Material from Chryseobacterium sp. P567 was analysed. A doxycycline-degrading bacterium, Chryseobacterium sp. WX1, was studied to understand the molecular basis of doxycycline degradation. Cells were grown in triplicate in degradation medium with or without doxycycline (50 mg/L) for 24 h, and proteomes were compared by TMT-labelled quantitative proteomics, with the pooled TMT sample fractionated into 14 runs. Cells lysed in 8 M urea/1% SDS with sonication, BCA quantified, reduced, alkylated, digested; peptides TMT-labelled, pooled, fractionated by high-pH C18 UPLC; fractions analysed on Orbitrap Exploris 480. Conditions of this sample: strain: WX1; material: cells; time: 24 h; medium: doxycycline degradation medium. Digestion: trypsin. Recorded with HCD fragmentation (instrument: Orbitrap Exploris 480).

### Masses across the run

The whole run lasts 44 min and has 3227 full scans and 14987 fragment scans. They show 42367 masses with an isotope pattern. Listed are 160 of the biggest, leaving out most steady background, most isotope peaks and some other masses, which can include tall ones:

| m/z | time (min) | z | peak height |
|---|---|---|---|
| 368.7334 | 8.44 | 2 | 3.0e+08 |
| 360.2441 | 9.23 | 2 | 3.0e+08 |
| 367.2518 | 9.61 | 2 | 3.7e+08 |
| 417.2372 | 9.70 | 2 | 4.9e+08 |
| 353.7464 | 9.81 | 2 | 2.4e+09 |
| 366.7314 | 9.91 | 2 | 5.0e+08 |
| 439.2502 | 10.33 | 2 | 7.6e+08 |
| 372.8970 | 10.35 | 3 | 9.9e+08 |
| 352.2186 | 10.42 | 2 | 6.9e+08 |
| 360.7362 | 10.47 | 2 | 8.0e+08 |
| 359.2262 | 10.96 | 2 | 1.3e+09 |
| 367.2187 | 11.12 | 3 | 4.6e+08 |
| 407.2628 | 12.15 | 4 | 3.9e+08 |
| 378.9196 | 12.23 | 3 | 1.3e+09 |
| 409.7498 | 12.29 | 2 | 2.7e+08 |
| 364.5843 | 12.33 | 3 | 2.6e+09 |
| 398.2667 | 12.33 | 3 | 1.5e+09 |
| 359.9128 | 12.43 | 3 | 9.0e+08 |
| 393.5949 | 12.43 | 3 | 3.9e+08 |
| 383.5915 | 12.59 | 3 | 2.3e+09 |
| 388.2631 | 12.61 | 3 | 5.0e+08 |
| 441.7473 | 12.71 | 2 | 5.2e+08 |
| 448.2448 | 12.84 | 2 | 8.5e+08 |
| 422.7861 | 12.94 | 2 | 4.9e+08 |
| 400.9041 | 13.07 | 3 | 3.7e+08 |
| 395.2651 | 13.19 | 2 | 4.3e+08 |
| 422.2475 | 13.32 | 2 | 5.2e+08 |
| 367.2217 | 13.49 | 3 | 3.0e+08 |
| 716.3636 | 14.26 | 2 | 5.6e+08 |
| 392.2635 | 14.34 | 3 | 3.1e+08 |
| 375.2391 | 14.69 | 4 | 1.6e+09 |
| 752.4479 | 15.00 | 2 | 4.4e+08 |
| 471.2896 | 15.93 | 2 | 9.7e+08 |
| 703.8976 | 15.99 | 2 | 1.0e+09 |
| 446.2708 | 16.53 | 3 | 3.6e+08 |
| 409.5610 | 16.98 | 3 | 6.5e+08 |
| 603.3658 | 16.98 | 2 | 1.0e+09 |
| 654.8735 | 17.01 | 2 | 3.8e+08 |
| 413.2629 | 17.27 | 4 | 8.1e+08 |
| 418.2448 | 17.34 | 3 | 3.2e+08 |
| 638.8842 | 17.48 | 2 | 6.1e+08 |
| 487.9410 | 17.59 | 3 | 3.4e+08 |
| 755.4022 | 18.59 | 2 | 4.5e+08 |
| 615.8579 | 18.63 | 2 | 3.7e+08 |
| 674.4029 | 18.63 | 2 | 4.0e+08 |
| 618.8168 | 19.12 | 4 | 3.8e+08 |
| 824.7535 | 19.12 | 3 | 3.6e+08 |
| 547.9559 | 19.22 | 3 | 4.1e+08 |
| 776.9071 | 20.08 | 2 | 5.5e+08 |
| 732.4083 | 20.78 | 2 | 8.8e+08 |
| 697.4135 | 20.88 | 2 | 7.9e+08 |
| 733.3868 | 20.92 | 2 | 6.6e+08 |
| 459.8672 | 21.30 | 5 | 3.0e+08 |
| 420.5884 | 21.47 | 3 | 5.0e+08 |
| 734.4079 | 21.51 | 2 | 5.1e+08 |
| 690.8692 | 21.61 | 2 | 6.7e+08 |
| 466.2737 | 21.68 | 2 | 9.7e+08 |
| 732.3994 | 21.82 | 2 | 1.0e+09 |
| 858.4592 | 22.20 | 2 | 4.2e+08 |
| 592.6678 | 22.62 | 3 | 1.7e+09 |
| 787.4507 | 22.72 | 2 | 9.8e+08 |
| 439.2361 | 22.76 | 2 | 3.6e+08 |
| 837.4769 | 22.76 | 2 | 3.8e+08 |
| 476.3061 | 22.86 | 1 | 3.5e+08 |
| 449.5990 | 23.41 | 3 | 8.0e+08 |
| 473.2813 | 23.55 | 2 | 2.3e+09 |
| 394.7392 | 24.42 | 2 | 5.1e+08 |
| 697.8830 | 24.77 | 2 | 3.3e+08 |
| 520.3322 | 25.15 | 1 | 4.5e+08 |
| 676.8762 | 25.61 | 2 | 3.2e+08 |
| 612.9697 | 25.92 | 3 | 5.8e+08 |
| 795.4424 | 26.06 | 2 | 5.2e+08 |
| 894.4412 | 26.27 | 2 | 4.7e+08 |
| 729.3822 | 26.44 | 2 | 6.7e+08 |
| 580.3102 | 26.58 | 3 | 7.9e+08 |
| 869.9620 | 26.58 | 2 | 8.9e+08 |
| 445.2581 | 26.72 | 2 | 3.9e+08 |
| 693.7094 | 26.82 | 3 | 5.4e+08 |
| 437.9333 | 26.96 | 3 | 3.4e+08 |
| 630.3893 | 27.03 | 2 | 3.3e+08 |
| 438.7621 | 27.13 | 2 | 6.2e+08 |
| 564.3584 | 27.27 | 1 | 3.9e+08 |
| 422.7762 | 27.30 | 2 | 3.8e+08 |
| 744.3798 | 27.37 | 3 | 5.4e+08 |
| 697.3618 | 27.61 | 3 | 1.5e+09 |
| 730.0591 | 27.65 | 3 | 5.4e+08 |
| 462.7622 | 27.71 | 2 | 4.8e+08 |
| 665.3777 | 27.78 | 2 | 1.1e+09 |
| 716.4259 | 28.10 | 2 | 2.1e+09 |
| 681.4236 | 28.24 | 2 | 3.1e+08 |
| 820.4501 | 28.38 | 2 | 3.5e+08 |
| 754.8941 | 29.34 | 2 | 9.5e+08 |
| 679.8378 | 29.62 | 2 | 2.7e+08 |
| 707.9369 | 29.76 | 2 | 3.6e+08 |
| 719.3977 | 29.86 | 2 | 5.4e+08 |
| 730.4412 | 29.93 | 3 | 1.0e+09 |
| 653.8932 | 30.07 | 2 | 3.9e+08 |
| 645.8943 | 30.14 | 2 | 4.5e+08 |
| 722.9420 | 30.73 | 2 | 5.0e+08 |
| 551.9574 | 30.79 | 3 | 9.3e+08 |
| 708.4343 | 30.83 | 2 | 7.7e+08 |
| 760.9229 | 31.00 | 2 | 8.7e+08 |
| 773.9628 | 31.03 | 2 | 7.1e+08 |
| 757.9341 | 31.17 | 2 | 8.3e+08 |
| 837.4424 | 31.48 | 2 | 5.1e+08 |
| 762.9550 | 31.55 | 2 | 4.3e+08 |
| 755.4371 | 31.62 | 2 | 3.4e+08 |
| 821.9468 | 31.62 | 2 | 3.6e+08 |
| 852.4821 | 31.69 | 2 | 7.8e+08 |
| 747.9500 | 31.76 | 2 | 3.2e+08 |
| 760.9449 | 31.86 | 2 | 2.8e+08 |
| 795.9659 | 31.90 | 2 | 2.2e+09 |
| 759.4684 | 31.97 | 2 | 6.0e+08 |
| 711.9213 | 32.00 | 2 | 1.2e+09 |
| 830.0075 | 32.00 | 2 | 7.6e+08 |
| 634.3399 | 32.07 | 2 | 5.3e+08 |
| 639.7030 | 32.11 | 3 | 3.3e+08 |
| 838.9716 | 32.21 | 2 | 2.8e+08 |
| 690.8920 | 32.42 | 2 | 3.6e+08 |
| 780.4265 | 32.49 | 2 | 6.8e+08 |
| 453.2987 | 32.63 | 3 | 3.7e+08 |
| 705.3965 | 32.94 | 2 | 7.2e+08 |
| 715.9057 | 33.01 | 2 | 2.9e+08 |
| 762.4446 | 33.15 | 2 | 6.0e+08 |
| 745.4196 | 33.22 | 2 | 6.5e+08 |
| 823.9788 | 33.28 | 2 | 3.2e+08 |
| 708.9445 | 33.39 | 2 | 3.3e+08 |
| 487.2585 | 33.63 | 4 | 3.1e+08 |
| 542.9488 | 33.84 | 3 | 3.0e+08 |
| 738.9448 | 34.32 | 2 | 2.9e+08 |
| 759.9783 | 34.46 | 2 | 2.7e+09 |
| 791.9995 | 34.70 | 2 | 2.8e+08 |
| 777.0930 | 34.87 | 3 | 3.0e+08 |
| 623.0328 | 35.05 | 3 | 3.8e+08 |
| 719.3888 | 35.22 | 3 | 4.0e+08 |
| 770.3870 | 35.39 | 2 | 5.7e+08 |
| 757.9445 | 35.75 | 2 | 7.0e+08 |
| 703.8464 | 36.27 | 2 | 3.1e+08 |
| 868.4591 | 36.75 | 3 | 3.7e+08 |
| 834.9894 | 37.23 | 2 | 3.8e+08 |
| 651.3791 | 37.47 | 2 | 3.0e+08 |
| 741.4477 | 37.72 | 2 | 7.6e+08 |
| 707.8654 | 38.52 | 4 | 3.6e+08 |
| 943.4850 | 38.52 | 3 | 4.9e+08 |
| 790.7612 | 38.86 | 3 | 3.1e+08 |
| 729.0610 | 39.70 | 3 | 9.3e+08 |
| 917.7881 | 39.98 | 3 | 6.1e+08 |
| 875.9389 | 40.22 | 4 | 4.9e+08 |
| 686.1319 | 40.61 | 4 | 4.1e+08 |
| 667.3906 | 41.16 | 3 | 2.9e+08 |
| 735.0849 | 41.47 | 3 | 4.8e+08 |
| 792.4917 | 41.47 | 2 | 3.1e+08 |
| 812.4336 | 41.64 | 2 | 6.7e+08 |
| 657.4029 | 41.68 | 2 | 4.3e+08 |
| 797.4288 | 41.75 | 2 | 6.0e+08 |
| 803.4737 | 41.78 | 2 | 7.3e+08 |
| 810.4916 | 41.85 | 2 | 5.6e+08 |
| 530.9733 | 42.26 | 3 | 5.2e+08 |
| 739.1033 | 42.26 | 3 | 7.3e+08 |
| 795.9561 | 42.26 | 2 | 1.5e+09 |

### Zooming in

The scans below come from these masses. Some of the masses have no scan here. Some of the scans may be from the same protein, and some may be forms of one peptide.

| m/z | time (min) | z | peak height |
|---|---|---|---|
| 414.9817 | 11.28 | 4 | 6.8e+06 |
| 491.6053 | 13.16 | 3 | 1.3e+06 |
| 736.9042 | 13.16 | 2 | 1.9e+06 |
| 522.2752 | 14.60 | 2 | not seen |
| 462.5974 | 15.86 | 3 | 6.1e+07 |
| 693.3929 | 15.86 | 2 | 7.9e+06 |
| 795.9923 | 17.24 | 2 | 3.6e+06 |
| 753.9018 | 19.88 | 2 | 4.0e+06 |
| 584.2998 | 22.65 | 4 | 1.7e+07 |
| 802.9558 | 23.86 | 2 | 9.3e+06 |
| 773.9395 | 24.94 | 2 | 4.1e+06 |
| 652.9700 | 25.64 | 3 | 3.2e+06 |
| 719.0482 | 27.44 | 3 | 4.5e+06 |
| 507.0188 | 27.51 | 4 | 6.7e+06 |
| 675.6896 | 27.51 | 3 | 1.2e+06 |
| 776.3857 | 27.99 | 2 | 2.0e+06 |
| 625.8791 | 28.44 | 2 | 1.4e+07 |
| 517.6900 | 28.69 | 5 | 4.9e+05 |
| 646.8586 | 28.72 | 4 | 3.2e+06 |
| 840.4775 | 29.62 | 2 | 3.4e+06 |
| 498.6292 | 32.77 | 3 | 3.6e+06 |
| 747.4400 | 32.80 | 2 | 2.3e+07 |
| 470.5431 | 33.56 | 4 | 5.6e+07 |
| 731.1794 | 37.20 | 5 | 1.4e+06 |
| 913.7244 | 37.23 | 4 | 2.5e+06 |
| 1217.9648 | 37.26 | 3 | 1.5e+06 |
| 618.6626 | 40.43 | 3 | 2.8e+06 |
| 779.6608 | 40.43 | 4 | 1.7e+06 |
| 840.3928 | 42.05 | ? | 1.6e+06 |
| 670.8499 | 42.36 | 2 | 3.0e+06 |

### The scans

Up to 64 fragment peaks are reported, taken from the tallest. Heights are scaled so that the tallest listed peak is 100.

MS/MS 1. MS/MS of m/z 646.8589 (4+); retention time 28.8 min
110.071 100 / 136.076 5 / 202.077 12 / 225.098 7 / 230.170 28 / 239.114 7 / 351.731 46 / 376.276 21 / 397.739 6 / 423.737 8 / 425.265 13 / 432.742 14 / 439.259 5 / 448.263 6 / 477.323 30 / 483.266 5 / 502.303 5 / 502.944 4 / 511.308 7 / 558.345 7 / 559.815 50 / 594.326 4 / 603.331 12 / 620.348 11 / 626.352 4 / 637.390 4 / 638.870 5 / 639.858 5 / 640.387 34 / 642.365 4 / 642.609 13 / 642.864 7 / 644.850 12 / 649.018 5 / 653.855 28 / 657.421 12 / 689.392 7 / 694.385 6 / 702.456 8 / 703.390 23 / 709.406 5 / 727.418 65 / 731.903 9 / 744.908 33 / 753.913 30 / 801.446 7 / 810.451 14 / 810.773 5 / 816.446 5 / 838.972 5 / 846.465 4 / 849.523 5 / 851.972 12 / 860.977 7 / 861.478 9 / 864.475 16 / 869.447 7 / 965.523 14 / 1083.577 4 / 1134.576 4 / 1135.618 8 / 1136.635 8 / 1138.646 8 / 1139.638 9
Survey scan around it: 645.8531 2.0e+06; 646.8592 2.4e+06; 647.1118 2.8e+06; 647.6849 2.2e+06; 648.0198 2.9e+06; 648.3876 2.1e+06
Peak identities:
mz,ion
376.276,y1 +K[+229.1629]
477.323,y2 +T
640.387,y3 +Y
727.418,y4 +S
864.475,y5 +H
432.742,y5^2+
965.523,y6 +T
483.266,y6^2+
702.456,b2 +[+229.1629]-K[+229.1629]D
351.731,b2^2+
849.523,b3 +F
425.265,b3^2+
502.303,b5^2+ +PG
559.815,b6^2+ +N[+0.9840]
603.331,b7^2+ +S
653.855,b8^2+ +T
703.390,b9^2+ +V
753.913,b10^2+ +T
810.451,b11^2+ +L
860.977,b12^2+ +T
649.018,b14^3+ +HS
709.406,y4-H2O
846.465,y5-H2O
423.737,y5-H2O^2+
594.326,b7-H2O^2+
644.850,b8-H2O^2+
694.385,b9-H2O^2+
744.908,b10-H2O^2+
801.446,b11-H2O^2+
851.972,b12-H2O^2+
642.609,precursor-NH3^4+
225.098,internal HS
239.114,internal TH
110.071,imm. H
136.076,imm. Y
230.170,whole tag
642.864,precursor-NH3^4+ iso1
861.478,b12^2+ iso1
Best match: [+229.1629]-K[+229.1629]DFPGN[+0.9840]STVTLTHSYTK[+229.1629] (confident)
Source protein: Bifunctional protein FolD (folD, A0A1N7PNH1, Chryseobacterium gambrini)

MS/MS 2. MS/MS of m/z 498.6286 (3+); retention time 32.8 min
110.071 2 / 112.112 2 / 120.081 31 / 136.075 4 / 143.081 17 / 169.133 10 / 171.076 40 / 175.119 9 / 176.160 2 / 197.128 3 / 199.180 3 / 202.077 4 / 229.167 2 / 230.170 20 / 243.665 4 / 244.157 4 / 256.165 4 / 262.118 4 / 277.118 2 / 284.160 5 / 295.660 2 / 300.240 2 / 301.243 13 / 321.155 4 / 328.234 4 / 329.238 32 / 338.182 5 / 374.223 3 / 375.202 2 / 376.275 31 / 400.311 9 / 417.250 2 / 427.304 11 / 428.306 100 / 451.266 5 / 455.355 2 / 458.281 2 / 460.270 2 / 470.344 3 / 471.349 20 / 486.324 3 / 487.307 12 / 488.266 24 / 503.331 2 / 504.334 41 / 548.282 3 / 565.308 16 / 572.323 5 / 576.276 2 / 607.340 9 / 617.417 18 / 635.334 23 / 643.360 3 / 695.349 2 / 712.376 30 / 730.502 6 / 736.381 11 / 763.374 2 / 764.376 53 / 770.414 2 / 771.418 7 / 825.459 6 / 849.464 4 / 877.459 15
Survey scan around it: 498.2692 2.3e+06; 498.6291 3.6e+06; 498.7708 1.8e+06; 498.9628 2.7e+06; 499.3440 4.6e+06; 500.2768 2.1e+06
Peak identities:
mz,ion
376.275,y1 +K[+229.1629]
504.334,y2 +Q
617.417,y3 +L
730.502,y4 +L
374.223,b2 +[+229.1629]-SG
488.266,b3 +N
635.334,b4 +F
764.376,b5 +E
877.459,b6 +L
486.324,y2-H2O
487.307,y2-NH3
244.157,y2-NH3^2+
460.270,a3
607.340,a4
736.381,a5
849.464,a6
120.081,imm. F
230.170,whole tag
Best match: [+229.1629]-SGNFELLQK[+229.1629] (confident)
Source protein: Riboflavin biosynthesis protein (EU348_11325, A0A411DMY9, Chryseobacterium indologenes)

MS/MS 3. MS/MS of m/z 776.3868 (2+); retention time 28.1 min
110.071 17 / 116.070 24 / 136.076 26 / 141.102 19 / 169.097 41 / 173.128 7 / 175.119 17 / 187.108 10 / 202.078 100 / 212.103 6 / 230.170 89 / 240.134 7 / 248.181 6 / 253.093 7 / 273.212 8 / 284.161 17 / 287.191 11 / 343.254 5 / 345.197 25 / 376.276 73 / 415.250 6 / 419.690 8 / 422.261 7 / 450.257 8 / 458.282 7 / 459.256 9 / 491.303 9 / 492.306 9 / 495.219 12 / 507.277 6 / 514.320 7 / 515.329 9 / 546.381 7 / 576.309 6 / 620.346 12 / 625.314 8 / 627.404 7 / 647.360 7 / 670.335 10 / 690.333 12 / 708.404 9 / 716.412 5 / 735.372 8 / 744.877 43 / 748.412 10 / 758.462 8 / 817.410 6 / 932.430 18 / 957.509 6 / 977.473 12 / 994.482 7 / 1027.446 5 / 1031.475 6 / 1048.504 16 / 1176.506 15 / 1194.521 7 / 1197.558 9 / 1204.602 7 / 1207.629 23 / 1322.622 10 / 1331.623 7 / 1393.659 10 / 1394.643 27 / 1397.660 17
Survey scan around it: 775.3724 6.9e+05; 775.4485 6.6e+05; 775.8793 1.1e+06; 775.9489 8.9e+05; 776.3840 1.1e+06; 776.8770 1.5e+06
Peak identities:
mz,ion
376.276,y1 +K[+229.1629]
491.303,y2 +D
620.346,y3 +E
735.372,y4 +D
287.191,b1 +[+229.1629]-G
450.257,b2 +Y
507.277,b3 +G
670.335,b4 +Y
817.410,b5 +F
932.430,b6 +D
1176.506,b8 +ED
422.261,a2
136.076,imm. Y
230.170,whole tag
Best match: [+229.1629]-GYGYFDEDK[+229.1629] (confident)
Source protein: non-specific protein-tyrosine kinase (EU348_12755, A0A411DNQ4, Chryseobacterium indologenes)

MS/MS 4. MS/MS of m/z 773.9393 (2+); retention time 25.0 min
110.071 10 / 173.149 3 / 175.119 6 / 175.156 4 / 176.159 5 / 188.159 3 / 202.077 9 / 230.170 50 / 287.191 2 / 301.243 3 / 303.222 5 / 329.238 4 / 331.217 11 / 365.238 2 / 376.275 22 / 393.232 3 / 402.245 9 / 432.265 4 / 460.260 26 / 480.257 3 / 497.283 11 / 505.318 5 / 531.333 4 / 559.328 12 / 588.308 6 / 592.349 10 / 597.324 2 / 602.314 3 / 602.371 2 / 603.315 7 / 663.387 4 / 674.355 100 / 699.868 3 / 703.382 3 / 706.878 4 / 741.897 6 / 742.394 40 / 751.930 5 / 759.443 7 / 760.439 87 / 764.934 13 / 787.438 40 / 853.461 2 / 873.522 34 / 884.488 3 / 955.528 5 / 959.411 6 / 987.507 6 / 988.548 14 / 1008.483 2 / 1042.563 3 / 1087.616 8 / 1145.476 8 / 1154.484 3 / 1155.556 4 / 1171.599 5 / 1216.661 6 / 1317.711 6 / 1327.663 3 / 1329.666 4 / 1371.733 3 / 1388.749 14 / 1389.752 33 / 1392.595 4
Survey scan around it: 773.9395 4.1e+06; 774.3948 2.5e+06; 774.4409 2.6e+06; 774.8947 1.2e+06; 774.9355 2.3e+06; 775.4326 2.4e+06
Peak identities:
mz,ion
376.275,y1 +K[+229.1629]
505.318,y2 +E
592.349,y3 +S
663.387,y4 +A
760.439,y5 +P
873.522,y6 +I
988.548,y7 +D
1087.616,y8 +V
1216.661,y9 +E
331.217,b1 +[+229.1629]-T
460.260,b2 +E
559.328,b3 +V
674.355,b4 +D
787.438,b5 +I
884.488,b6 +P
955.528,b7 +A
1042.563,b8 +S
1171.599,b9 +E
303.222,a1
432.265,a2
531.333,a3
759.443,a5
764.934,precursor-H2O^2+
230.170,whole tag
Best match: [+229.1629]-TEVDIPASEK[+229.1629] (confident)
Source protein: GSCFA domain-containing protein (EG352_20845, A0AAD1DWY1, Chryseobacterium indologenes)

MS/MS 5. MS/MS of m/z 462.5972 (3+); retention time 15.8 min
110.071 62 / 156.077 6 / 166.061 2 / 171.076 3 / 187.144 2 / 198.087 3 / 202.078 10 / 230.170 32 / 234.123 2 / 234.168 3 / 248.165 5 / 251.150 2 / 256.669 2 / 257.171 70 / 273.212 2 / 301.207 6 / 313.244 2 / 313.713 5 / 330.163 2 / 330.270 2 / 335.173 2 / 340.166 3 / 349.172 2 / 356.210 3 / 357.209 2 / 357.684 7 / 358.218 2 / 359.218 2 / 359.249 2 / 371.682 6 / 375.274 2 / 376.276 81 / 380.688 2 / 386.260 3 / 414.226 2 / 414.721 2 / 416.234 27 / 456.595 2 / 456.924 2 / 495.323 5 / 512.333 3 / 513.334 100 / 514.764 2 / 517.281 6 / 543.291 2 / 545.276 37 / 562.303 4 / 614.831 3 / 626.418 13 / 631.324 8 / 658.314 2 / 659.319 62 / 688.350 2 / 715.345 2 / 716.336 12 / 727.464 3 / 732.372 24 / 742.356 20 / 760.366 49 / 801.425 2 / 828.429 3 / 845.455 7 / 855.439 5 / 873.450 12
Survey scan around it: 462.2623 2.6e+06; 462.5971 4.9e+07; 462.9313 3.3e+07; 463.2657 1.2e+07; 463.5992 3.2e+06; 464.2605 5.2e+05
Peak identities:
mz,ion
376.276,y1 +K[+229.1629]
513.334,y2 +H
257.171,y2^2+
626.418,y3 +L
313.713,y3^2+
727.464,y4 +T
543.291,y7^2+ +DEN
301.207,b1 +[+229.1629]-A
416.234,b2 +D
545.276,b3 +E
659.319,b4 +N
760.366,b5 +T
873.450,b6 +L
359.249,y1-NH3
495.323,y2-H2O
742.356,b5-H2O
855.439,b6-H2O
273.212,a1
517.281,a3
631.324,a4
732.372,a5
845.455,a6
456.595,precursor-H2O^3+
456.924,precursor-NH3^3+
251.150,internal LH
110.071,imm. H
230.170,whole tag
Best match: [+229.1629]-ADENTLHK[+229.1629] (confident)
Source protein: Biopolymer transporter ExbD (EU348_18875, A0A411DRX8, Chryseobacterium indologenes)

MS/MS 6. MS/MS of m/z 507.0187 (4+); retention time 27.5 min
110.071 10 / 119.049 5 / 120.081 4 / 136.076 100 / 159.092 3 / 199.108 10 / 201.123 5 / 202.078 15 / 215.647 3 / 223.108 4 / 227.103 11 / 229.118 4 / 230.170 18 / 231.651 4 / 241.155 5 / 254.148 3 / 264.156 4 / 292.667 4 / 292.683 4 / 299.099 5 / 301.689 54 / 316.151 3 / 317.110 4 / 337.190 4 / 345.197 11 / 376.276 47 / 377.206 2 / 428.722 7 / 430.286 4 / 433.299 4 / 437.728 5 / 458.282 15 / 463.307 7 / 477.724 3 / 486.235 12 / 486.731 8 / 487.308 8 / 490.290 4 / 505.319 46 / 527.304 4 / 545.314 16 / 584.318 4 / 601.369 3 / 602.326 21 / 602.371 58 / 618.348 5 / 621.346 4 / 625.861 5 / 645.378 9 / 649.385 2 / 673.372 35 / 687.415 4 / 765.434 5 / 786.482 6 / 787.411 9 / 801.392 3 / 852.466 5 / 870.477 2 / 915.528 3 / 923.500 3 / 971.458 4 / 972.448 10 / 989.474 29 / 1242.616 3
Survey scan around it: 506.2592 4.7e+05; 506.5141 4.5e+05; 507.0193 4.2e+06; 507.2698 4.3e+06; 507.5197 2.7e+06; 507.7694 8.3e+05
Peak identities:
mz,ion
376.276,y1 +K[+229.1629]
505.319,y2 +E
602.371,y3 +P
301.689,y3^2+
765.434,y4 +Y
852.466,y5 +S
923.500,y6 +A
345.197,b1 +[+229.1629]-D
458.282,b2 +I
545.314,b3 +S
673.372,b5 +GA
787.411,b6 +N
989.474,b8 +SD
487.308,y2-H2O
292.683,y3-H2O^2+
527.304,b3-H2O
584.318,b4-H2O
971.458,b8-H2O
972.448,b8-NH3
1242.616,b11-H2O
430.286,a2
645.378,a5
199.108,internal PE-CO
201.123,internal IS
227.103,internal PE
229.118,internal DL
299.099,internal NSD-H2O
316.151,internal SDL
317.110,internal NSD
136.076,imm. Y
230.170,whole tag
Best match: [+229.1629]-DISGANSDLASYPEK[+229.1629] (confident)
Source protein: non-specific protein-tyrosine kinase (EU348_12755, A0A411DNQ4, Chryseobacterium indologenes)

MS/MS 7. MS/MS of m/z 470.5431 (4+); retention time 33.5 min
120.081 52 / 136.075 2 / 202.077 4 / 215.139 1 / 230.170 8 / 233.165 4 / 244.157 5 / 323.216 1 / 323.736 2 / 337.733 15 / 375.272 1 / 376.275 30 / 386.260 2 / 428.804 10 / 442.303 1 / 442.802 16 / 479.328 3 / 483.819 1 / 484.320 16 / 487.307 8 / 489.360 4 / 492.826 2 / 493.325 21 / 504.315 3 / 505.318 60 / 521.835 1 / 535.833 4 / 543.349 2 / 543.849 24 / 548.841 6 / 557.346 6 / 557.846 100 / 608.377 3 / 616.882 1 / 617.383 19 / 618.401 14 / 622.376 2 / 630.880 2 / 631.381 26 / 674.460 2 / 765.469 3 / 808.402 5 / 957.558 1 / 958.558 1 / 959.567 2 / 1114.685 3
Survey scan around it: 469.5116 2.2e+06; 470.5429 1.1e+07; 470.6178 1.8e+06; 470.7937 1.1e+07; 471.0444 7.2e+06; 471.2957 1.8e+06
Peak identities:
mz,ion
376.275,y1 +K[+229.1629]
505.318,y2 +E
618.401,y3 +I
765.469,y4 +F
674.460,b2 +[+229.1629]-SK[+229.1629]
337.733,b2^2+
386.260,b3^2+ +P
442.802,b4^2+ +I
493.325,b5^2+ +T
1114.685,b6 +E
557.846,b6^2+
631.381,b7^2+ +F
487.307,y2-H2O
244.157,y2-H2O^2+
484.320,b5-H2O^2+
548.841,b6-H2O^2+
622.376,b7-H2O^2+
215.139,internal IT
120.081,imm. F
230.170,whole tag
Best match: [+229.1629]-SK[+229.1629]PITEFIEK[+229.1629] (confident)
Source protein: Deoxyhypusine synthase (EU348_06370, A0A411DKD4, Chryseobacterium indologenes)

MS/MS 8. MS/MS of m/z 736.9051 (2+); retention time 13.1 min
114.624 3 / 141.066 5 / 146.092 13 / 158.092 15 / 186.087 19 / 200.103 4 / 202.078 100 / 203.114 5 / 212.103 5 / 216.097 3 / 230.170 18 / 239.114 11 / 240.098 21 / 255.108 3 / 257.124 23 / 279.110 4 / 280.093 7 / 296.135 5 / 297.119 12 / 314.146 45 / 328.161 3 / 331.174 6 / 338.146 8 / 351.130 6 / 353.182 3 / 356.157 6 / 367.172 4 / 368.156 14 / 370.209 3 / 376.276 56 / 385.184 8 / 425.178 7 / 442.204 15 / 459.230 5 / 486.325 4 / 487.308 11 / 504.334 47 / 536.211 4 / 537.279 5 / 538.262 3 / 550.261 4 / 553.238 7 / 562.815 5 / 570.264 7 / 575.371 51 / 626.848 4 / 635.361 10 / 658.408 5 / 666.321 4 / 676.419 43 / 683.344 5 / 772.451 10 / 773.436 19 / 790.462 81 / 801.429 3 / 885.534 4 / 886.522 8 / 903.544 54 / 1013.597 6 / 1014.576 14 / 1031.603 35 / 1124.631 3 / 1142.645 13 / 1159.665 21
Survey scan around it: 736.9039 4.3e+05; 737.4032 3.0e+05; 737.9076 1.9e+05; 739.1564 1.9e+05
Peak identities:
mz,ion
376.276,y1 +K[+229.1629]
504.334,y2 +Q
575.371,y3 +A
676.419,y4 +T
790.462,y5 +N
903.544,y6 +L
1031.603,y7 +Q
1159.665,y8 +Q
186.087,b2 +NA
314.146,b3 +Q
442.204,b4 +Q
570.264,b5 +Q
683.344,b6 +L
486.325,y2-H2O
487.308,y2-NH3
658.408,y4-H2O
772.451,y5-H2O
773.436,y5-NH3
885.534,y6-H2O
886.522,y6-NH3
1013.597,y7-H2O
1014.576,y7-NH3
1142.645,y8-NH3
635.361,y9-H2O^2+
296.135,b3-H2O
297.119,b3-NH3
425.178,b4-NH3
553.238,b5-NH3
666.321,b6-NH3
158.092,a2
200.103,internal AQ
216.097,internal NT
257.124,internal QQ
328.161,internal AQQ
370.209,internal QQL
385.184,internal QQQ
230.170,whole tag
Best match: NAQQQLNTAQK[+229.1629] (confident)
Source protein: Efflux RND transporter periplasmic adaptor subunit (EU348_05145, A0A411DJS4, Chryseobacterium indologenes)

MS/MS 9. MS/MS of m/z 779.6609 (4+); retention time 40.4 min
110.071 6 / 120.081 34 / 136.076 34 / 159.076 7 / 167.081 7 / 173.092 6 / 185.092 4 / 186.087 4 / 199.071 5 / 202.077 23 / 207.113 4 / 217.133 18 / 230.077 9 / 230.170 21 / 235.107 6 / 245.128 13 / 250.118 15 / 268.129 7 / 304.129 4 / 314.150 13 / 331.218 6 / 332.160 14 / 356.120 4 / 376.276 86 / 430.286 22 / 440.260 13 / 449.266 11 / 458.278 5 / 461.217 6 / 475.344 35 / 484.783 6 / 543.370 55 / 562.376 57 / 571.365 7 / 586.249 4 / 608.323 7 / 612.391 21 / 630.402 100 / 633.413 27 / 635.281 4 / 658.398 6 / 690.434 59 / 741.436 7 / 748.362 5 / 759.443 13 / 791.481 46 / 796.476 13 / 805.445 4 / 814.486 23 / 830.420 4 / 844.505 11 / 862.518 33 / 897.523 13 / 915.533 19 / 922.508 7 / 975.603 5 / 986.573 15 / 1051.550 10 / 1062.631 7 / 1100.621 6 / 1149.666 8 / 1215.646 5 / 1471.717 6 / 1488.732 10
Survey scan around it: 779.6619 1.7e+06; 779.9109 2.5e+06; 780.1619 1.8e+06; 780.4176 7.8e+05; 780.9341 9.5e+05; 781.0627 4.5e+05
Peak identities:
mz,ion
376.276,y1 +K[+229.1629]
475.344,y2 +V
633.413,y4 +TG
690.434,y5 +G
791.481,y6 +T
862.518,y7 +A
975.603,y8 +L
1062.631,y9 +S
1149.666,y10 +S
331.218,b1 +[+229.1629]-T
430.286,b2 +V
543.370,b3 +I
630.402,b4 +S
814.486,b6 +PS
915.533,b7 +T
986.573,b8 +A
1100.621,b9 +N
1215.646,b10 +D
1488.732,b13 +GSE
844.505,y7-H2O
805.445,y14-H2O^2+
612.391,b4-H2O
796.476,b6-H2O
897.523,b7-H2O
1471.717,b13-NH3
159.076,internal TG
167.081,internal SP-H2O
173.092,internal TA
185.092,internal SP
186.087,internal AN
207.113,internal FS-CO
217.133,internal PF-CO
230.077,internal ND
235.107,internal FS
245.128,internal PF
314.150,internal PFS-H2O
332.160,internal PFS
586.249,internal PSTAND
120.081,imm. F
230.170,whole tag
Best match: [+229.1629]-TVISPSTANDGSEPFSFSSLATGTGVK[+229.1629] (confident)
Source protein: T9SS type A sorting domain-containing protein (EU348_15750, A0A411DQD8, Chryseobacterium indologenes)

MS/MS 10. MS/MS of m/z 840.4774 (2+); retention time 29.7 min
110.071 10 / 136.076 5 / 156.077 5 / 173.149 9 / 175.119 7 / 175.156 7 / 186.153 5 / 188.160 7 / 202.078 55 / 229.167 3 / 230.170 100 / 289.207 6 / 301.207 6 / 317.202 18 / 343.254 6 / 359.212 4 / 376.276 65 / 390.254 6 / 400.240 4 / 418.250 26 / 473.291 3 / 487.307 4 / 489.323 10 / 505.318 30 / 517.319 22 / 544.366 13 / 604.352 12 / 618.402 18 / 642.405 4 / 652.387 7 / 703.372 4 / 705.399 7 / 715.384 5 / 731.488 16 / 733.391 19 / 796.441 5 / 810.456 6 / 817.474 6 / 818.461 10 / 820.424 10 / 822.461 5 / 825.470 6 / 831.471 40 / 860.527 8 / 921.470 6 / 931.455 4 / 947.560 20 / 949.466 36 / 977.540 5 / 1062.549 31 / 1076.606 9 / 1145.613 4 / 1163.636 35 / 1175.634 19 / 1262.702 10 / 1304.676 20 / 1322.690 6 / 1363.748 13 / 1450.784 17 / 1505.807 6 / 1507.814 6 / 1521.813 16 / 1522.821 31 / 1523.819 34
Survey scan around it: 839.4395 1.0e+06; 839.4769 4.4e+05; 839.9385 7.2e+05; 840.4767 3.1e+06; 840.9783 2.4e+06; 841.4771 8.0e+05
Peak identities:
mz,ion
376.276,y1 +K[+229.1629]
505.318,y2 +E
618.402,y3 +L
731.488,y4 +L
860.527,y5 +E
947.560,y6 +S
1076.606,y7 +E
1163.636,y8 +S
1262.702,y9 +V
1363.748,y10 +T
317.202,b1 +[+229.1629]-S
418.250,b2 +T
517.319,b3 +V
604.352,b4 +S
733.391,b5 +E
820.424,b6 +S
949.466,b7 +E
1062.549,b8 +L
1175.634,b9 +L
1304.676,b10 +E
487.307,y2-H2O
400.240,b2-H2O
715.384,b5-H2O
931.455,b7-H2O
289.207,a1
390.254,a2
489.323,a3
705.399,a5
921.470,a7
831.471,precursor-H2O^2+
230.170,whole tag
Best match: [+229.1629]-STVSESELLEK[+229.1629] (confident)
Source protein: Bifunctional protein FolD (folD, A0A1N7PNH1, Chryseobacterium gambrini)

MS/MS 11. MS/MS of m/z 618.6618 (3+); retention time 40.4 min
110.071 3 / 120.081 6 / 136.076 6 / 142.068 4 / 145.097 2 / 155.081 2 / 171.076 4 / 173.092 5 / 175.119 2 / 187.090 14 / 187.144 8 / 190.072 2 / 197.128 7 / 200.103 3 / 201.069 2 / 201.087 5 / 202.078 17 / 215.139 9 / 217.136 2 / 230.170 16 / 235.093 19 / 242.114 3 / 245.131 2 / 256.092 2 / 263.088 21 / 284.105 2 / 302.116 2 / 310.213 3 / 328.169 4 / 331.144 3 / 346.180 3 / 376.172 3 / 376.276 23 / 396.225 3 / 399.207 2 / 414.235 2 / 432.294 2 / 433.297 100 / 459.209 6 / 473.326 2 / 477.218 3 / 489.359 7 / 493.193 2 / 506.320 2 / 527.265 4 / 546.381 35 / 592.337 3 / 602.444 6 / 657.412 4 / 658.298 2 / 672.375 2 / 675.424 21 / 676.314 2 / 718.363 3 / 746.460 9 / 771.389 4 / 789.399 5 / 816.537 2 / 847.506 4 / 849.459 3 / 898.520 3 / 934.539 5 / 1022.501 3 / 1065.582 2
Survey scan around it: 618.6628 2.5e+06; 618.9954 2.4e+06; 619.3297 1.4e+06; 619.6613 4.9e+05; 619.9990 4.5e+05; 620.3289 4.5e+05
Peak identities:
mz,ion
376.276,y1 +K[+229.1629]
433.297,y2 +G
546.381,y3 +L
675.424,y4 +E
746.460,y5 +A
847.506,y6 +T
934.539,y7 +S
1065.582,y8 +M
263.088,b2 +MM
376.172,b3 +I
477.218,b4 +T
718.363,b7 +LAG
789.399,b8 +A
657.412,y4-H2O
459.209,b4-H2O
771.389,b8-H2O
235.093,a2
145.097,internal TA-CO
155.081,internal TA-H2O
173.092,internal TA
187.144,internal IT-CO
197.128,internal IT-H2O
200.103,internal AGA
201.087,internal AE
215.139,internal IT
217.136,internal MI-CO
245.131,internal MI
328.169,internal MIT-H2O
331.144,internal AGAM
346.180,internal MIT
230.170,whole tag
Best match: MMITLAGAMSTAELGK[+229.1629] (confident)
Source protein: Deoxyhypusine synthase (EU348_06370, A0A411DKD4, Chryseobacterium indologenes)

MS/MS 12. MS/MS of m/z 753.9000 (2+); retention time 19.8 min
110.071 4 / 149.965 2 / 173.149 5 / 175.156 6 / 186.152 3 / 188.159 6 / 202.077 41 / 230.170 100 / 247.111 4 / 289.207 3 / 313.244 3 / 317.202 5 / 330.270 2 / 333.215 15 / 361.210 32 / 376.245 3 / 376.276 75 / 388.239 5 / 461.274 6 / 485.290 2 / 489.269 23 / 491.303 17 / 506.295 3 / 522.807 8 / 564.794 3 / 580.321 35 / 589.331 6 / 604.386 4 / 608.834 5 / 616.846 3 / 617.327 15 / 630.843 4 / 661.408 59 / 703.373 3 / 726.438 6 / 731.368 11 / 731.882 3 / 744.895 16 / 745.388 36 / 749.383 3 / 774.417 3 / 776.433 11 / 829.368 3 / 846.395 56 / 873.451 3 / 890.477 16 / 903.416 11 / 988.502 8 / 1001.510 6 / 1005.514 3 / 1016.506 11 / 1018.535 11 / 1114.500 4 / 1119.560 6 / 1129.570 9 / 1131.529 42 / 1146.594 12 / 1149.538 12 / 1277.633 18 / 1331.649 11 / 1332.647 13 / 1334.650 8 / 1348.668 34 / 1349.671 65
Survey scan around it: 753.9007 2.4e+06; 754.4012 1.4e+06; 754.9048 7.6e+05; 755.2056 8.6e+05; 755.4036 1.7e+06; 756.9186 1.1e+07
Peak identities:
mz,ion
376.276,y1 +K[+229.1629]
491.303,y2 +D
604.386,y3 +I
661.408,y4 +G
776.433,y5 +N[+0.9840]
890.477,y6 +N
1018.535,y7 +Q
1146.594,y8 +Q
361.210,b1 +[+229.1629]-M
489.269,b2 +Q
617.327,b3 +Q
731.368,b4 +N
846.395,b5 +N[+0.9840]
903.416,b6 +G
1016.506,b7 +I
1131.529,b8 +D
873.451,y6-NH3
1001.510,y7-NH3
1129.570,y8-NH3
564.794,y8-H2O^2+
829.368,b5-NH3
1114.500,b8-NH3
333.215,a1
461.274,a2
589.331,a3
703.373,a4
988.502,a7
744.895,precursor-H2O^2+
745.388,precursor-NH3^2+
230.170,whole tag
Best match: [+229.1629]-MQQNN[+0.9840]GIDK[+229.1629] (likely) or [+229.1629]-MQQNN[+0.9840]GLDK[+229.1629] (unlikely)
Source protein: Membrane protein insertase YidC (yidC, A0A411DKB3, Chryseobacterium indologenes)

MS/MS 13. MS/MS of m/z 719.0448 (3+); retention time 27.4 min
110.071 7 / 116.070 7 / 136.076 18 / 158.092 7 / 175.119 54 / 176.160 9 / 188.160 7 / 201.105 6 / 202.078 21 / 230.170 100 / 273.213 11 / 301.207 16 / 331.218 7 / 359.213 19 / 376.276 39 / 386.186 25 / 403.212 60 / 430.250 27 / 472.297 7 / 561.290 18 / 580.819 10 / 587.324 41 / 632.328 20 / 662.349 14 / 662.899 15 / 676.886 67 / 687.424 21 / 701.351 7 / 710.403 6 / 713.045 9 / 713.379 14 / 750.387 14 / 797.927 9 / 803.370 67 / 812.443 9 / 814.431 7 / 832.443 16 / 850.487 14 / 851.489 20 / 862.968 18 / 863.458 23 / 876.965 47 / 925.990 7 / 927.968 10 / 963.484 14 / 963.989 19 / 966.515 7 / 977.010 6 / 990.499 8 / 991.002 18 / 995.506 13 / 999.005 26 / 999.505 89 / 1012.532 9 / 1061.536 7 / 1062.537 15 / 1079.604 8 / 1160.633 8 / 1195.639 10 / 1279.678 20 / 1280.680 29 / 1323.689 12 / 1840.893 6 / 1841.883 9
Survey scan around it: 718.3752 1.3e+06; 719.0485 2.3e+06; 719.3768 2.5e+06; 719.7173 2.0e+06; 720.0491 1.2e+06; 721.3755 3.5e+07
Peak identities:
mz,ion
175.119,y1 +R
403.212,y3 +PM
803.370,y7
1160.633,y8 +K[+229.1629]
580.819,y8^2+
1323.689,y9 +Y
662.349,y9^2+
797.927,y12^2+ +ASI
927.968,y14^2+ +EM
301.207,b1 +[+229.1629]-A
430.250,b2 +E
561.290,b3 +M
632.328,b4 +A
832.443,b6 +SI
995.506,b7 +Y
676.886,b8^2+ +K[+229.1629]
812.443,b11^2+ +PSS
876.965,b12^2+ +E
158.092,y1-NH3
386.186,y3-NH3
701.351,b5-H2O
814.431,b6-H2O
273.213,a1
713.045,precursor-H2O^3+
713.379,precursor-NH3^3+
136.076,imm. Y
230.170,whole tag
Best match: [+229.1629]-AEMASIYK[+229.1629]PSSEPMR (confident)
Source protein: non-specific protein-tyrosine kinase (EU348_12755, A0A411DNQ4, Chryseobacterium indologenes)

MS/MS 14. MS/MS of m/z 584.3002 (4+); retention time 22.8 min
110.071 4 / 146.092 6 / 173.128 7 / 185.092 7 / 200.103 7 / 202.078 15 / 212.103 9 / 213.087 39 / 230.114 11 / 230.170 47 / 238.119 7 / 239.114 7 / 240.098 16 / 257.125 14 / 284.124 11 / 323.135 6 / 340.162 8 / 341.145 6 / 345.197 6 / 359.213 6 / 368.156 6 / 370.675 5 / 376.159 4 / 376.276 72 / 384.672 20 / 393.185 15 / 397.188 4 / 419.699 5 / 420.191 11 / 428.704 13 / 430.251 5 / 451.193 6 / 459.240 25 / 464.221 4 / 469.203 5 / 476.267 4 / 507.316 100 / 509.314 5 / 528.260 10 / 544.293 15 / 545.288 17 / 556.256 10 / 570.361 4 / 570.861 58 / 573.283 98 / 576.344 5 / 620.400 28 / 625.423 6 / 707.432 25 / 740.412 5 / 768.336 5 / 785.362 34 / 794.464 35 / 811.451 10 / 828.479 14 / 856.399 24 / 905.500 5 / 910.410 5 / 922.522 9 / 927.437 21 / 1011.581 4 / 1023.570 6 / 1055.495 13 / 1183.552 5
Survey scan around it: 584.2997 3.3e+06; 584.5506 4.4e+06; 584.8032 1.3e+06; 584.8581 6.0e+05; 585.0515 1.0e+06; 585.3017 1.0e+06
Peak identities:
mz,ion
376.276,y1 +K[+229.1629]
507.316,y2 +M
620.400,y3 +L
707.432,y4 +S
794.464,y5 +S
922.522,y6 +Q
1023.570,y7 +T
345.197,b1 +[+229.1629]-D
459.240,b2 +N
573.283,b3 +N
785.362,b5 +PD
856.399,b6 +A
927.437,b7 +A
1055.495,b8 +Q
1183.552,b9 +Q
905.500,y6-NH3
556.256,b3-NH3
768.336,b5-NH3
910.410,b7-NH3
545.288,a3
185.092,internal PD-CO
200.103,internal AQ
212.103,internal NP
213.087,internal PD
230.114,internal QT
257.125,internal QQ
284.124,internal PDA
230.170,whole tag
Best match: [+229.1629]-DNNPDAAQQQTQSSLMK[+229.1629] (confident)
Source protein: T9SS type A sorting domain-containing protein (EU348_15750, A0A411DQD8, Chryseobacterium indologenes)

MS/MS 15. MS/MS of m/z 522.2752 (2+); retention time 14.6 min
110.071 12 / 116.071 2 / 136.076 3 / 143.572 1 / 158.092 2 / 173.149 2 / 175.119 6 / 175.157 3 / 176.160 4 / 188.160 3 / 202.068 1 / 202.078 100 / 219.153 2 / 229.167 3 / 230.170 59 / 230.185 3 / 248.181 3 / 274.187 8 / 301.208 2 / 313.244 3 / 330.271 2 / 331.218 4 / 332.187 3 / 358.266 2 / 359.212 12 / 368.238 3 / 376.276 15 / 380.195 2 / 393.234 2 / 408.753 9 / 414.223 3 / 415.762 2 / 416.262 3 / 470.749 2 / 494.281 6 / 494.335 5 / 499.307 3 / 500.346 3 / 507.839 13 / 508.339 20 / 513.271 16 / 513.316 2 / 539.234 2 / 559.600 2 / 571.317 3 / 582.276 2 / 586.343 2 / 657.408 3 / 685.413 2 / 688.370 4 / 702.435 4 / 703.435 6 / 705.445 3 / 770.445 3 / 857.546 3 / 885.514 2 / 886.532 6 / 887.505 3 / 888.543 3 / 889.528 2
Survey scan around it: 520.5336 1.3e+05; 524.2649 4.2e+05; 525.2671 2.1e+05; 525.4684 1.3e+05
Peak identities: nothing assigned
Best match: unassigned

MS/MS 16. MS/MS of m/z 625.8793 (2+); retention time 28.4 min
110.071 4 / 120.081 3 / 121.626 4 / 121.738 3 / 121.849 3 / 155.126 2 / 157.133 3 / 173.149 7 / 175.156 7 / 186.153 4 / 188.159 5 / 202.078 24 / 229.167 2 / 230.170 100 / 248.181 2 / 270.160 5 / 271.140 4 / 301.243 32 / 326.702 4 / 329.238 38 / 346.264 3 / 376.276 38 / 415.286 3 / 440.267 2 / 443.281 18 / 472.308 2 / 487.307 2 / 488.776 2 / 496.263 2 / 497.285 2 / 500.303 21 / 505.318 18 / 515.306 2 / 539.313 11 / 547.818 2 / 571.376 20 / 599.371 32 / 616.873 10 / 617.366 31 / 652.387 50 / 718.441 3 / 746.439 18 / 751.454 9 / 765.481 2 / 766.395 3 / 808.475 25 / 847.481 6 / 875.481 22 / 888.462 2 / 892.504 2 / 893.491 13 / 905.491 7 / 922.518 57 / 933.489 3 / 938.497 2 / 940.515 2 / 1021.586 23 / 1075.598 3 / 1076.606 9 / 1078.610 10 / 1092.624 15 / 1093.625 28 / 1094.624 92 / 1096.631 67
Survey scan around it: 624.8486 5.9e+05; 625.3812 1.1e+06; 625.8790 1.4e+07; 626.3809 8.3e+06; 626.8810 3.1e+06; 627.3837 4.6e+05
Peak identities:
mz,ion
376.276,y1 +K[+229.1629]
505.318,y2 +E
652.387,y3 +F
751.454,y4 +V
808.475,y5 +G
922.518,y6 +N
329.238,b1 +[+229.1629]-V
443.281,b2 +N
500.303,b3 +G
599.371,b4 +V
746.439,b5 +F
875.481,b6 +E
487.307,y2-H2O
905.491,y6-NH3
301.243,a1
415.286,a2
472.308,a3
571.376,a4
718.441,a5
847.481,a6
616.873,precursor-H2O^2+
617.366,precursor-NH3^2+
271.140,internal NGV
120.081,imm. F
230.170,whole tag
Best match: [+229.1629]-VNGVFEK[+229.1629] (probable)
Source protein: T9SS type A sorting domain-containing protein (EU348_15750, A0A411DQD8, Chryseobacterium indologenes)

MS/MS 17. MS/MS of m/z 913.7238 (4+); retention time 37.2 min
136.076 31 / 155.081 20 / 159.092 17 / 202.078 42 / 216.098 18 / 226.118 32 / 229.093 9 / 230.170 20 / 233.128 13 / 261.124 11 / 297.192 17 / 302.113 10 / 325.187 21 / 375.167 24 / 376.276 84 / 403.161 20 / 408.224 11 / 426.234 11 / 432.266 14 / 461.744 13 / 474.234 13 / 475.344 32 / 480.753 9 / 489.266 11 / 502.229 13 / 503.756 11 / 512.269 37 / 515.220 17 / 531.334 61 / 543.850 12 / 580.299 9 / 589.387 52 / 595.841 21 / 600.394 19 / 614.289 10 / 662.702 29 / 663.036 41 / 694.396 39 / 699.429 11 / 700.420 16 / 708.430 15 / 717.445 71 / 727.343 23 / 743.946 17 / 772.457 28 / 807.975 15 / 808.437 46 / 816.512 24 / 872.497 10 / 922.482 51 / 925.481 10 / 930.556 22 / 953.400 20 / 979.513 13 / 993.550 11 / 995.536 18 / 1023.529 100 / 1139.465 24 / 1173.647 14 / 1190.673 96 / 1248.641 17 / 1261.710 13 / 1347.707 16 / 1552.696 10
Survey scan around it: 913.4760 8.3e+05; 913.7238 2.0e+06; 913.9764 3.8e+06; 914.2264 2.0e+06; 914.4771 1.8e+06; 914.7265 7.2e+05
Peak identities:
mz,ion
376.276,y1 +K[+229.1629]
475.344,y2 +V
589.387,y3 +N
717.445,y4 +Q
816.512,y5 +V
930.556,y6 +N
1190.673,y8 +PY
595.841,y8^2+
1261.710,y9 +A
432.266,b2 +[+229.1629]-TT
531.334,b3 +V
694.396,b4 +Y
808.437,b5 +N
922.482,b6 +N
1023.529,b7 +T
1248.641,b10 +PGA
1347.707,b11 +V
700.420,y4-NH3
1173.647,y8-NH3
995.536,a7
155.081,internal PG
216.098,internal NT
226.118,internal PGA
229.093,internal NN
233.128,internal PY-CO
261.124,internal PY
302.113,internal WD
325.187,internal PGAV
375.167,internal PYN
403.161,internal TWD
426.234,internal PGAVT
474.234,internal PYNV
502.229,internal VTWD
136.076,imm. Y
159.092,imm. W
230.170,whole tag
Best match: [+229.1629]-TTVYNNTPGAVTWDVVNTNNAPYNVQNVK[+229.1629] (confident)
Source protein: T9SS type A sorting domain-containing protein (EU348_15750, A0A411DQD8, Chryseobacterium indologenes)

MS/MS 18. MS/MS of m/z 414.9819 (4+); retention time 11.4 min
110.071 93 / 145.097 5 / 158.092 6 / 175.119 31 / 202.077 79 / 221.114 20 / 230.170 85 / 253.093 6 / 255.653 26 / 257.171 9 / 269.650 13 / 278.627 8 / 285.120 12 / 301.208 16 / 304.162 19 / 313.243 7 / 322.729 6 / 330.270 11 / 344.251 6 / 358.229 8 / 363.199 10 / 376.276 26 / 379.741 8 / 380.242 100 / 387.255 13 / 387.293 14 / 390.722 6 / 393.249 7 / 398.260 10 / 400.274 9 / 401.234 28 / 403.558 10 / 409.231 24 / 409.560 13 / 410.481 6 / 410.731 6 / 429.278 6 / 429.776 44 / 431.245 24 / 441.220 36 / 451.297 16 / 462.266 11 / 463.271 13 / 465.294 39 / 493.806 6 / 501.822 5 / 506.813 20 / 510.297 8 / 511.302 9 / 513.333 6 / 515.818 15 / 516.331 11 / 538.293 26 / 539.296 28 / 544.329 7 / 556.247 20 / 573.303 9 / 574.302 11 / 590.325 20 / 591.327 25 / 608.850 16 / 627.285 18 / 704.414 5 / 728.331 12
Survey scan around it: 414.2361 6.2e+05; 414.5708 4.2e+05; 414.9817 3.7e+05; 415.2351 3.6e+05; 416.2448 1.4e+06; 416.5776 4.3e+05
Peak identities:
mz,ion
175.119,y1 +R
304.162,y2 +E
441.220,y3 +H
221.114,y3^2+
556.247,y4 +D
278.627,y4^2+
627.285,y5 +A
728.331,y6 +T
322.729,b2^2+ +[+229.1629]-GK[+229.1629]
380.242,b3^2+ +D
429.776,b4^2+ +V
465.294,b5^2+ +A
515.818,b6^2+ +T
608.850,b8^2+ +AD
158.092,y1-NH3
506.813,b6-H2O^2+
410.481,precursor-H2O^4+
253.093,internal DH
110.071,imm. H
230.170,whole tag
410.731,precursor-H2O^4+ iso1
Best match: [+229.1629]-GK[+229.1629]DVATADHER (confident)
Source protein: DUF6261 family protein (QX233_15585, A0AAJ1VLK4, Chryseobacterium gambrini)
Another precursor seems to contribute: [+229.1629]-GNHLQVSTR/3 at m/z 414.24, with y3 363.199, b2 401.234, y4 462.266, b3 538.293, y5 590.325

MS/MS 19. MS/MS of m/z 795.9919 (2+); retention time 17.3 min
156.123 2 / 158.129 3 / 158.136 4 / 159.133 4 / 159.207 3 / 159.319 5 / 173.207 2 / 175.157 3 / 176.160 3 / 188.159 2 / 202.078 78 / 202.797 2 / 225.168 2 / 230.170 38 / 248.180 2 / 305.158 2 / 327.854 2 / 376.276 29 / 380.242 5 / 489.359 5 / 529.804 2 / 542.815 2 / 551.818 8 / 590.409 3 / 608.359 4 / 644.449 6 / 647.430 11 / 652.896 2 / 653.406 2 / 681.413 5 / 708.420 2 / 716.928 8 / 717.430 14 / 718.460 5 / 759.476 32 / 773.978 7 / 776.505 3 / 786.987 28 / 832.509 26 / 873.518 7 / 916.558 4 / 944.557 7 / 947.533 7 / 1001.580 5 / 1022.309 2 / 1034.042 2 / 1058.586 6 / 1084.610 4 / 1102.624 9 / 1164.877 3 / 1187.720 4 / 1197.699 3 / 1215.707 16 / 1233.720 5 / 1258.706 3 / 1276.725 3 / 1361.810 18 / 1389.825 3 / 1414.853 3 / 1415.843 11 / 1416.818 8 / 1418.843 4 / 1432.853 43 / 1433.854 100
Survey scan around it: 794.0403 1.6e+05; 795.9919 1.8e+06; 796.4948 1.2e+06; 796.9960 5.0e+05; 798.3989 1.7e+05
Peak identities:
mz,ion
376.276,y1 +K[+229.1629]
489.359,y2 +I
590.409,y3 +T
647.430,y4 +G
718.460,y5 +A
832.509,y6 +N
947.533,y7 +D
652.896,y8^2+ +K[+229.1629]
644.449,b2 +[+229.1629]-GK[+229.1629]
759.476,b3 +D
873.518,b4 +N
944.557,b5 +A
1001.580,b6 +G
1102.624,b7 +T
551.818,b7^2+
1215.707,b8 +I
608.359,b8^2+
1084.610,b7-H2O
542.815,b7-H2O^2+
1197.699,b8-H2O
916.558,a5
1187.720,a8
786.987,precursor-H2O^2+
230.170,whole tag
Best match: [+229.1629]-GK[+229.1629]DNAGTIK[+229.1629] (confident)
Source protein: Efflux RND transporter periplasmic adaptor subunit (EU348_05145, A0A411DJS4, Chryseobacterium indologenes)

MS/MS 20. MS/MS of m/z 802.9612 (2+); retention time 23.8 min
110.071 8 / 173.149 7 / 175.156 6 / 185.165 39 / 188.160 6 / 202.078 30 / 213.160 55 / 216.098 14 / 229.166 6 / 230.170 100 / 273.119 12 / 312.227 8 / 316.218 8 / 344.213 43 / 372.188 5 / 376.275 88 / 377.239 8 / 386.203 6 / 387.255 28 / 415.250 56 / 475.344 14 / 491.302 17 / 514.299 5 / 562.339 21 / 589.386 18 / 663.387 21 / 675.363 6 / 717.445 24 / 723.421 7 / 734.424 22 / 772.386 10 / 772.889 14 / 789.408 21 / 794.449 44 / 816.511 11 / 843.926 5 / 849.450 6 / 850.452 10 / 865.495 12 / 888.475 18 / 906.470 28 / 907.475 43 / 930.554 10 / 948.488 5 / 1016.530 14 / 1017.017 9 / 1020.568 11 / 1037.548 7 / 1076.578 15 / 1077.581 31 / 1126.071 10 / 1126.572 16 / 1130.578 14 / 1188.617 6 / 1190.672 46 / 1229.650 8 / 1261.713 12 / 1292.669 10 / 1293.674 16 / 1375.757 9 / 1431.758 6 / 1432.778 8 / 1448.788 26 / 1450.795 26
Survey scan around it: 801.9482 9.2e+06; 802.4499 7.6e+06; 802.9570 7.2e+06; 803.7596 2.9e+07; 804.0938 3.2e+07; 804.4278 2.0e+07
Compared with scan 17, this peptide measures about 2046.96 Da lighter. Recurring here: that scan's y1, y2, y3, y4, y5, y6, y8 and y9.
Peak identities:
mz,ion
376.275,y1 +K[+229.1629]
475.344,y2 +V
589.386,y3 +N
717.445,y4 +Q
816.511,y5 +V
930.554,y6 +N
1190.672,y8 +PY
1261.713,y9 +A
344.213,b1 +[+229.1629]-N
415.250,b2 +A
675.363,b4 +PY
789.408,b5 +N
888.475,b6 +V
1016.530,b7 +Q
1130.578,b8 +N
1229.650,b9 +V
772.386,b5-NH3
316.218,a1
387.255,a2
794.449,precursor-NH3^2+
230.170,whole tag
Best match: [+229.1629]-NAPYNVQNVK[+229.1629] (confident)
Source protein: T9SS type A sorting domain-containing protein (EU348_15750, A0A411DQD8, Chryseobacterium indologenes)

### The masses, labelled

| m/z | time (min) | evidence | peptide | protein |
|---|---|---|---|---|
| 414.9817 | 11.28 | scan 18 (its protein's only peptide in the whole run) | [+229.1629]-GK[+229.1629]DVATADHER | DUF6261 family protein (A0AAJ1VLK4) (rests on one peptide) |
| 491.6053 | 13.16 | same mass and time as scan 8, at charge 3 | NAQQQLNTAQK[+229.1629] | Efflux RND transporter periplasmic adaptor subunit (A0A411DJS4) |
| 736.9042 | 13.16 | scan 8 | NAQQQLNTAQK[+229.1629] | Efflux RND transporter periplasmic adaptor subunit (A0A411DJS4) |
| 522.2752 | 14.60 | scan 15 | no label | - |
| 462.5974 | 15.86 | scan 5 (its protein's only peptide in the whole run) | [+229.1629]-ADENTLHK[+229.1629] | Biopolymer transporter ExbD (A0A411DRX8) (rests on one peptide) |
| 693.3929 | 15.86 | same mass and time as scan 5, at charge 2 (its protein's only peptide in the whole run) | [+229.1629]-ADENTLHK[+229.1629] | Biopolymer transporter ExbD (A0A411DRX8) (rests on one peptide) |
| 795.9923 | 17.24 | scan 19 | [+229.1629]-GK[+229.1629]DNAGTIK[+229.1629] | Efflux RND transporter periplasmic adaptor subunit (A0A411DJS4) |
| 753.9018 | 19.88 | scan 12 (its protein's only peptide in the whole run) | [+229.1629]-MQQNN[+0.9840]GIDK[+229.1629] (I or L uncertain) | yidC (rests on one peptide) |
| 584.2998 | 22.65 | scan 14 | [+229.1629]-DNNPDAAQQQTQSSLMK[+229.1629] | T9SS type A sorting domain-containing protein (A0A411DQD8) |
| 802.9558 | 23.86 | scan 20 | [+229.1629]-NAPYNVQNVK[+229.1629] | T9SS type A sorting domain-containing protein (A0A411DQD8) |
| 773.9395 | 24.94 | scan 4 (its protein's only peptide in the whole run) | [+229.1629]-TEVDIPASEK[+229.1629] | GSCFA domain-containing protein (A0AAD1DWY1) (rests on one peptide) |
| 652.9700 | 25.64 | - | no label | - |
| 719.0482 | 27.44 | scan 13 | [+229.1629]-AEMASIYK[+229.1629]PSSEPMR | non-specific protein-tyrosine kinase (A0A411DNQ4) |
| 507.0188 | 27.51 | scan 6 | [+229.1629]-DISGANSDLASYPEK[+229.1629] | non-specific protein-tyrosine kinase (A0A411DNQ4) |
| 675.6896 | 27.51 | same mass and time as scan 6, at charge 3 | [+229.1629]-DISGANSDLASYPEK[+229.1629] | non-specific protein-tyrosine kinase (A0A411DNQ4) |
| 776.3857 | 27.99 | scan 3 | [+229.1629]-GYGYFDEDK[+229.1629] | non-specific protein-tyrosine kinase (A0A411DNQ4) |
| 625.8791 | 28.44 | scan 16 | [+229.1629]-VNGVFEK[+229.1629] | T9SS type A sorting domain-containing protein (A0A411DQD8) |
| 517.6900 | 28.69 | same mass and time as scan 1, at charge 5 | [+229.1629]-K[+229.1629]DFPGN[+0.9840]STVTLTHSYTK[+229.1629] | folD |
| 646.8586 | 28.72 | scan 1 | [+229.1629]-K[+229.1629]DFPGN[+0.9840]STVTLTHSYTK[+229.1629] | folD |
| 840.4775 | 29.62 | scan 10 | [+229.1629]-STVSESELLEK[+229.1629] | folD |
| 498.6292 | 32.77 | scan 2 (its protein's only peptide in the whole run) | [+229.1629]-SGNFELLQK[+229.1629] | Riboflavin biosynthesis protein (A0A411DMY9) (rests on one peptide) |
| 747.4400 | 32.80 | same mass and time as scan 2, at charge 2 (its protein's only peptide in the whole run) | [+229.1629]-SGNFELLQK[+229.1629] | Riboflavin biosynthesis protein (A0A411DMY9) (rests on one peptide) |
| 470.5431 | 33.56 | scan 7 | [+229.1629]-SK[+229.1629]PITEFIEK[+229.1629] | Deoxyhypusine synthase (A0A411DKD4) |
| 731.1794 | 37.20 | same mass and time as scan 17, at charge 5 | [+229.1629]-TTVYNNTPGAVTWDVVNTNNAPYNVQNVK[+229.1629] | T9SS type A sorting domain-containing protein (A0A411DQD8) |
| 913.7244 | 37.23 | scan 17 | [+229.1629]-TTVYNNTPGAVTWDVVNTNNAPYNVQNVK[+229.1629] | T9SS type A sorting domain-containing protein (A0A411DQD8) |
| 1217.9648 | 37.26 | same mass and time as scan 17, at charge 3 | [+229.1629]-TTVYNNTPGAVTWDVVNTNNAPYNVQNVK[+229.1629] | T9SS type A sorting domain-containing protein (A0A411DQD8) |
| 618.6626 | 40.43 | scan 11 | MMITLAGAMSTAELGK[+229.1629] | Deoxyhypusine synthase (A0A411DKD4) |
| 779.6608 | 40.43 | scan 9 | [+229.1629]-TVISPSTANDGSEPFSFSSLATGTGVK[+229.1629] | T9SS type A sorting domain-containing protein (A0A411DQD8) |
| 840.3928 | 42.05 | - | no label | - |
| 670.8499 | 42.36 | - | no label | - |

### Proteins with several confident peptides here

- Scans 1 and 10: 2 peptides of Bifunctional protein FolD (folD, A0A1N7PNH1, Chryseobacterium gambrini). These scans cover residues 71-81 and 181-197 of its 294 residues.
- Scans 3, 6 and 13: 3 peptides of non-specific protein-tyrosine kinase (EU348_12755, A0A411DNQ4, Chryseobacterium indologenes). These scans cover residues 407-421, 455-469 and 805-813 of its 834 residues.
- Scans 7 and 11: 2 peptides of Deoxyhypusine synthase (EU348_06370, A0A411DKD4, Chryseobacterium indologenes). These scans cover residues 2-11 and 38-53 of its 324 residues.
- Scans 8 and 19: 2 peptides of Efflux RND transporter periplasmic adaptor subunit (EU348_05145, A0A411DJS4, Chryseobacterium indologenes). These scans cover residues 169-179 and 285-293 of its 405 residues.
- Scans 9, 14, 16, 17 and 20: 5 peptides of T9SS type A sorting domain-containing protein (EU348_15750, A0A411DQD8, Chryseobacterium indologenes). These scans cover residues 234-240, 540-556, 570-598 and 610-636 of its 986 residues.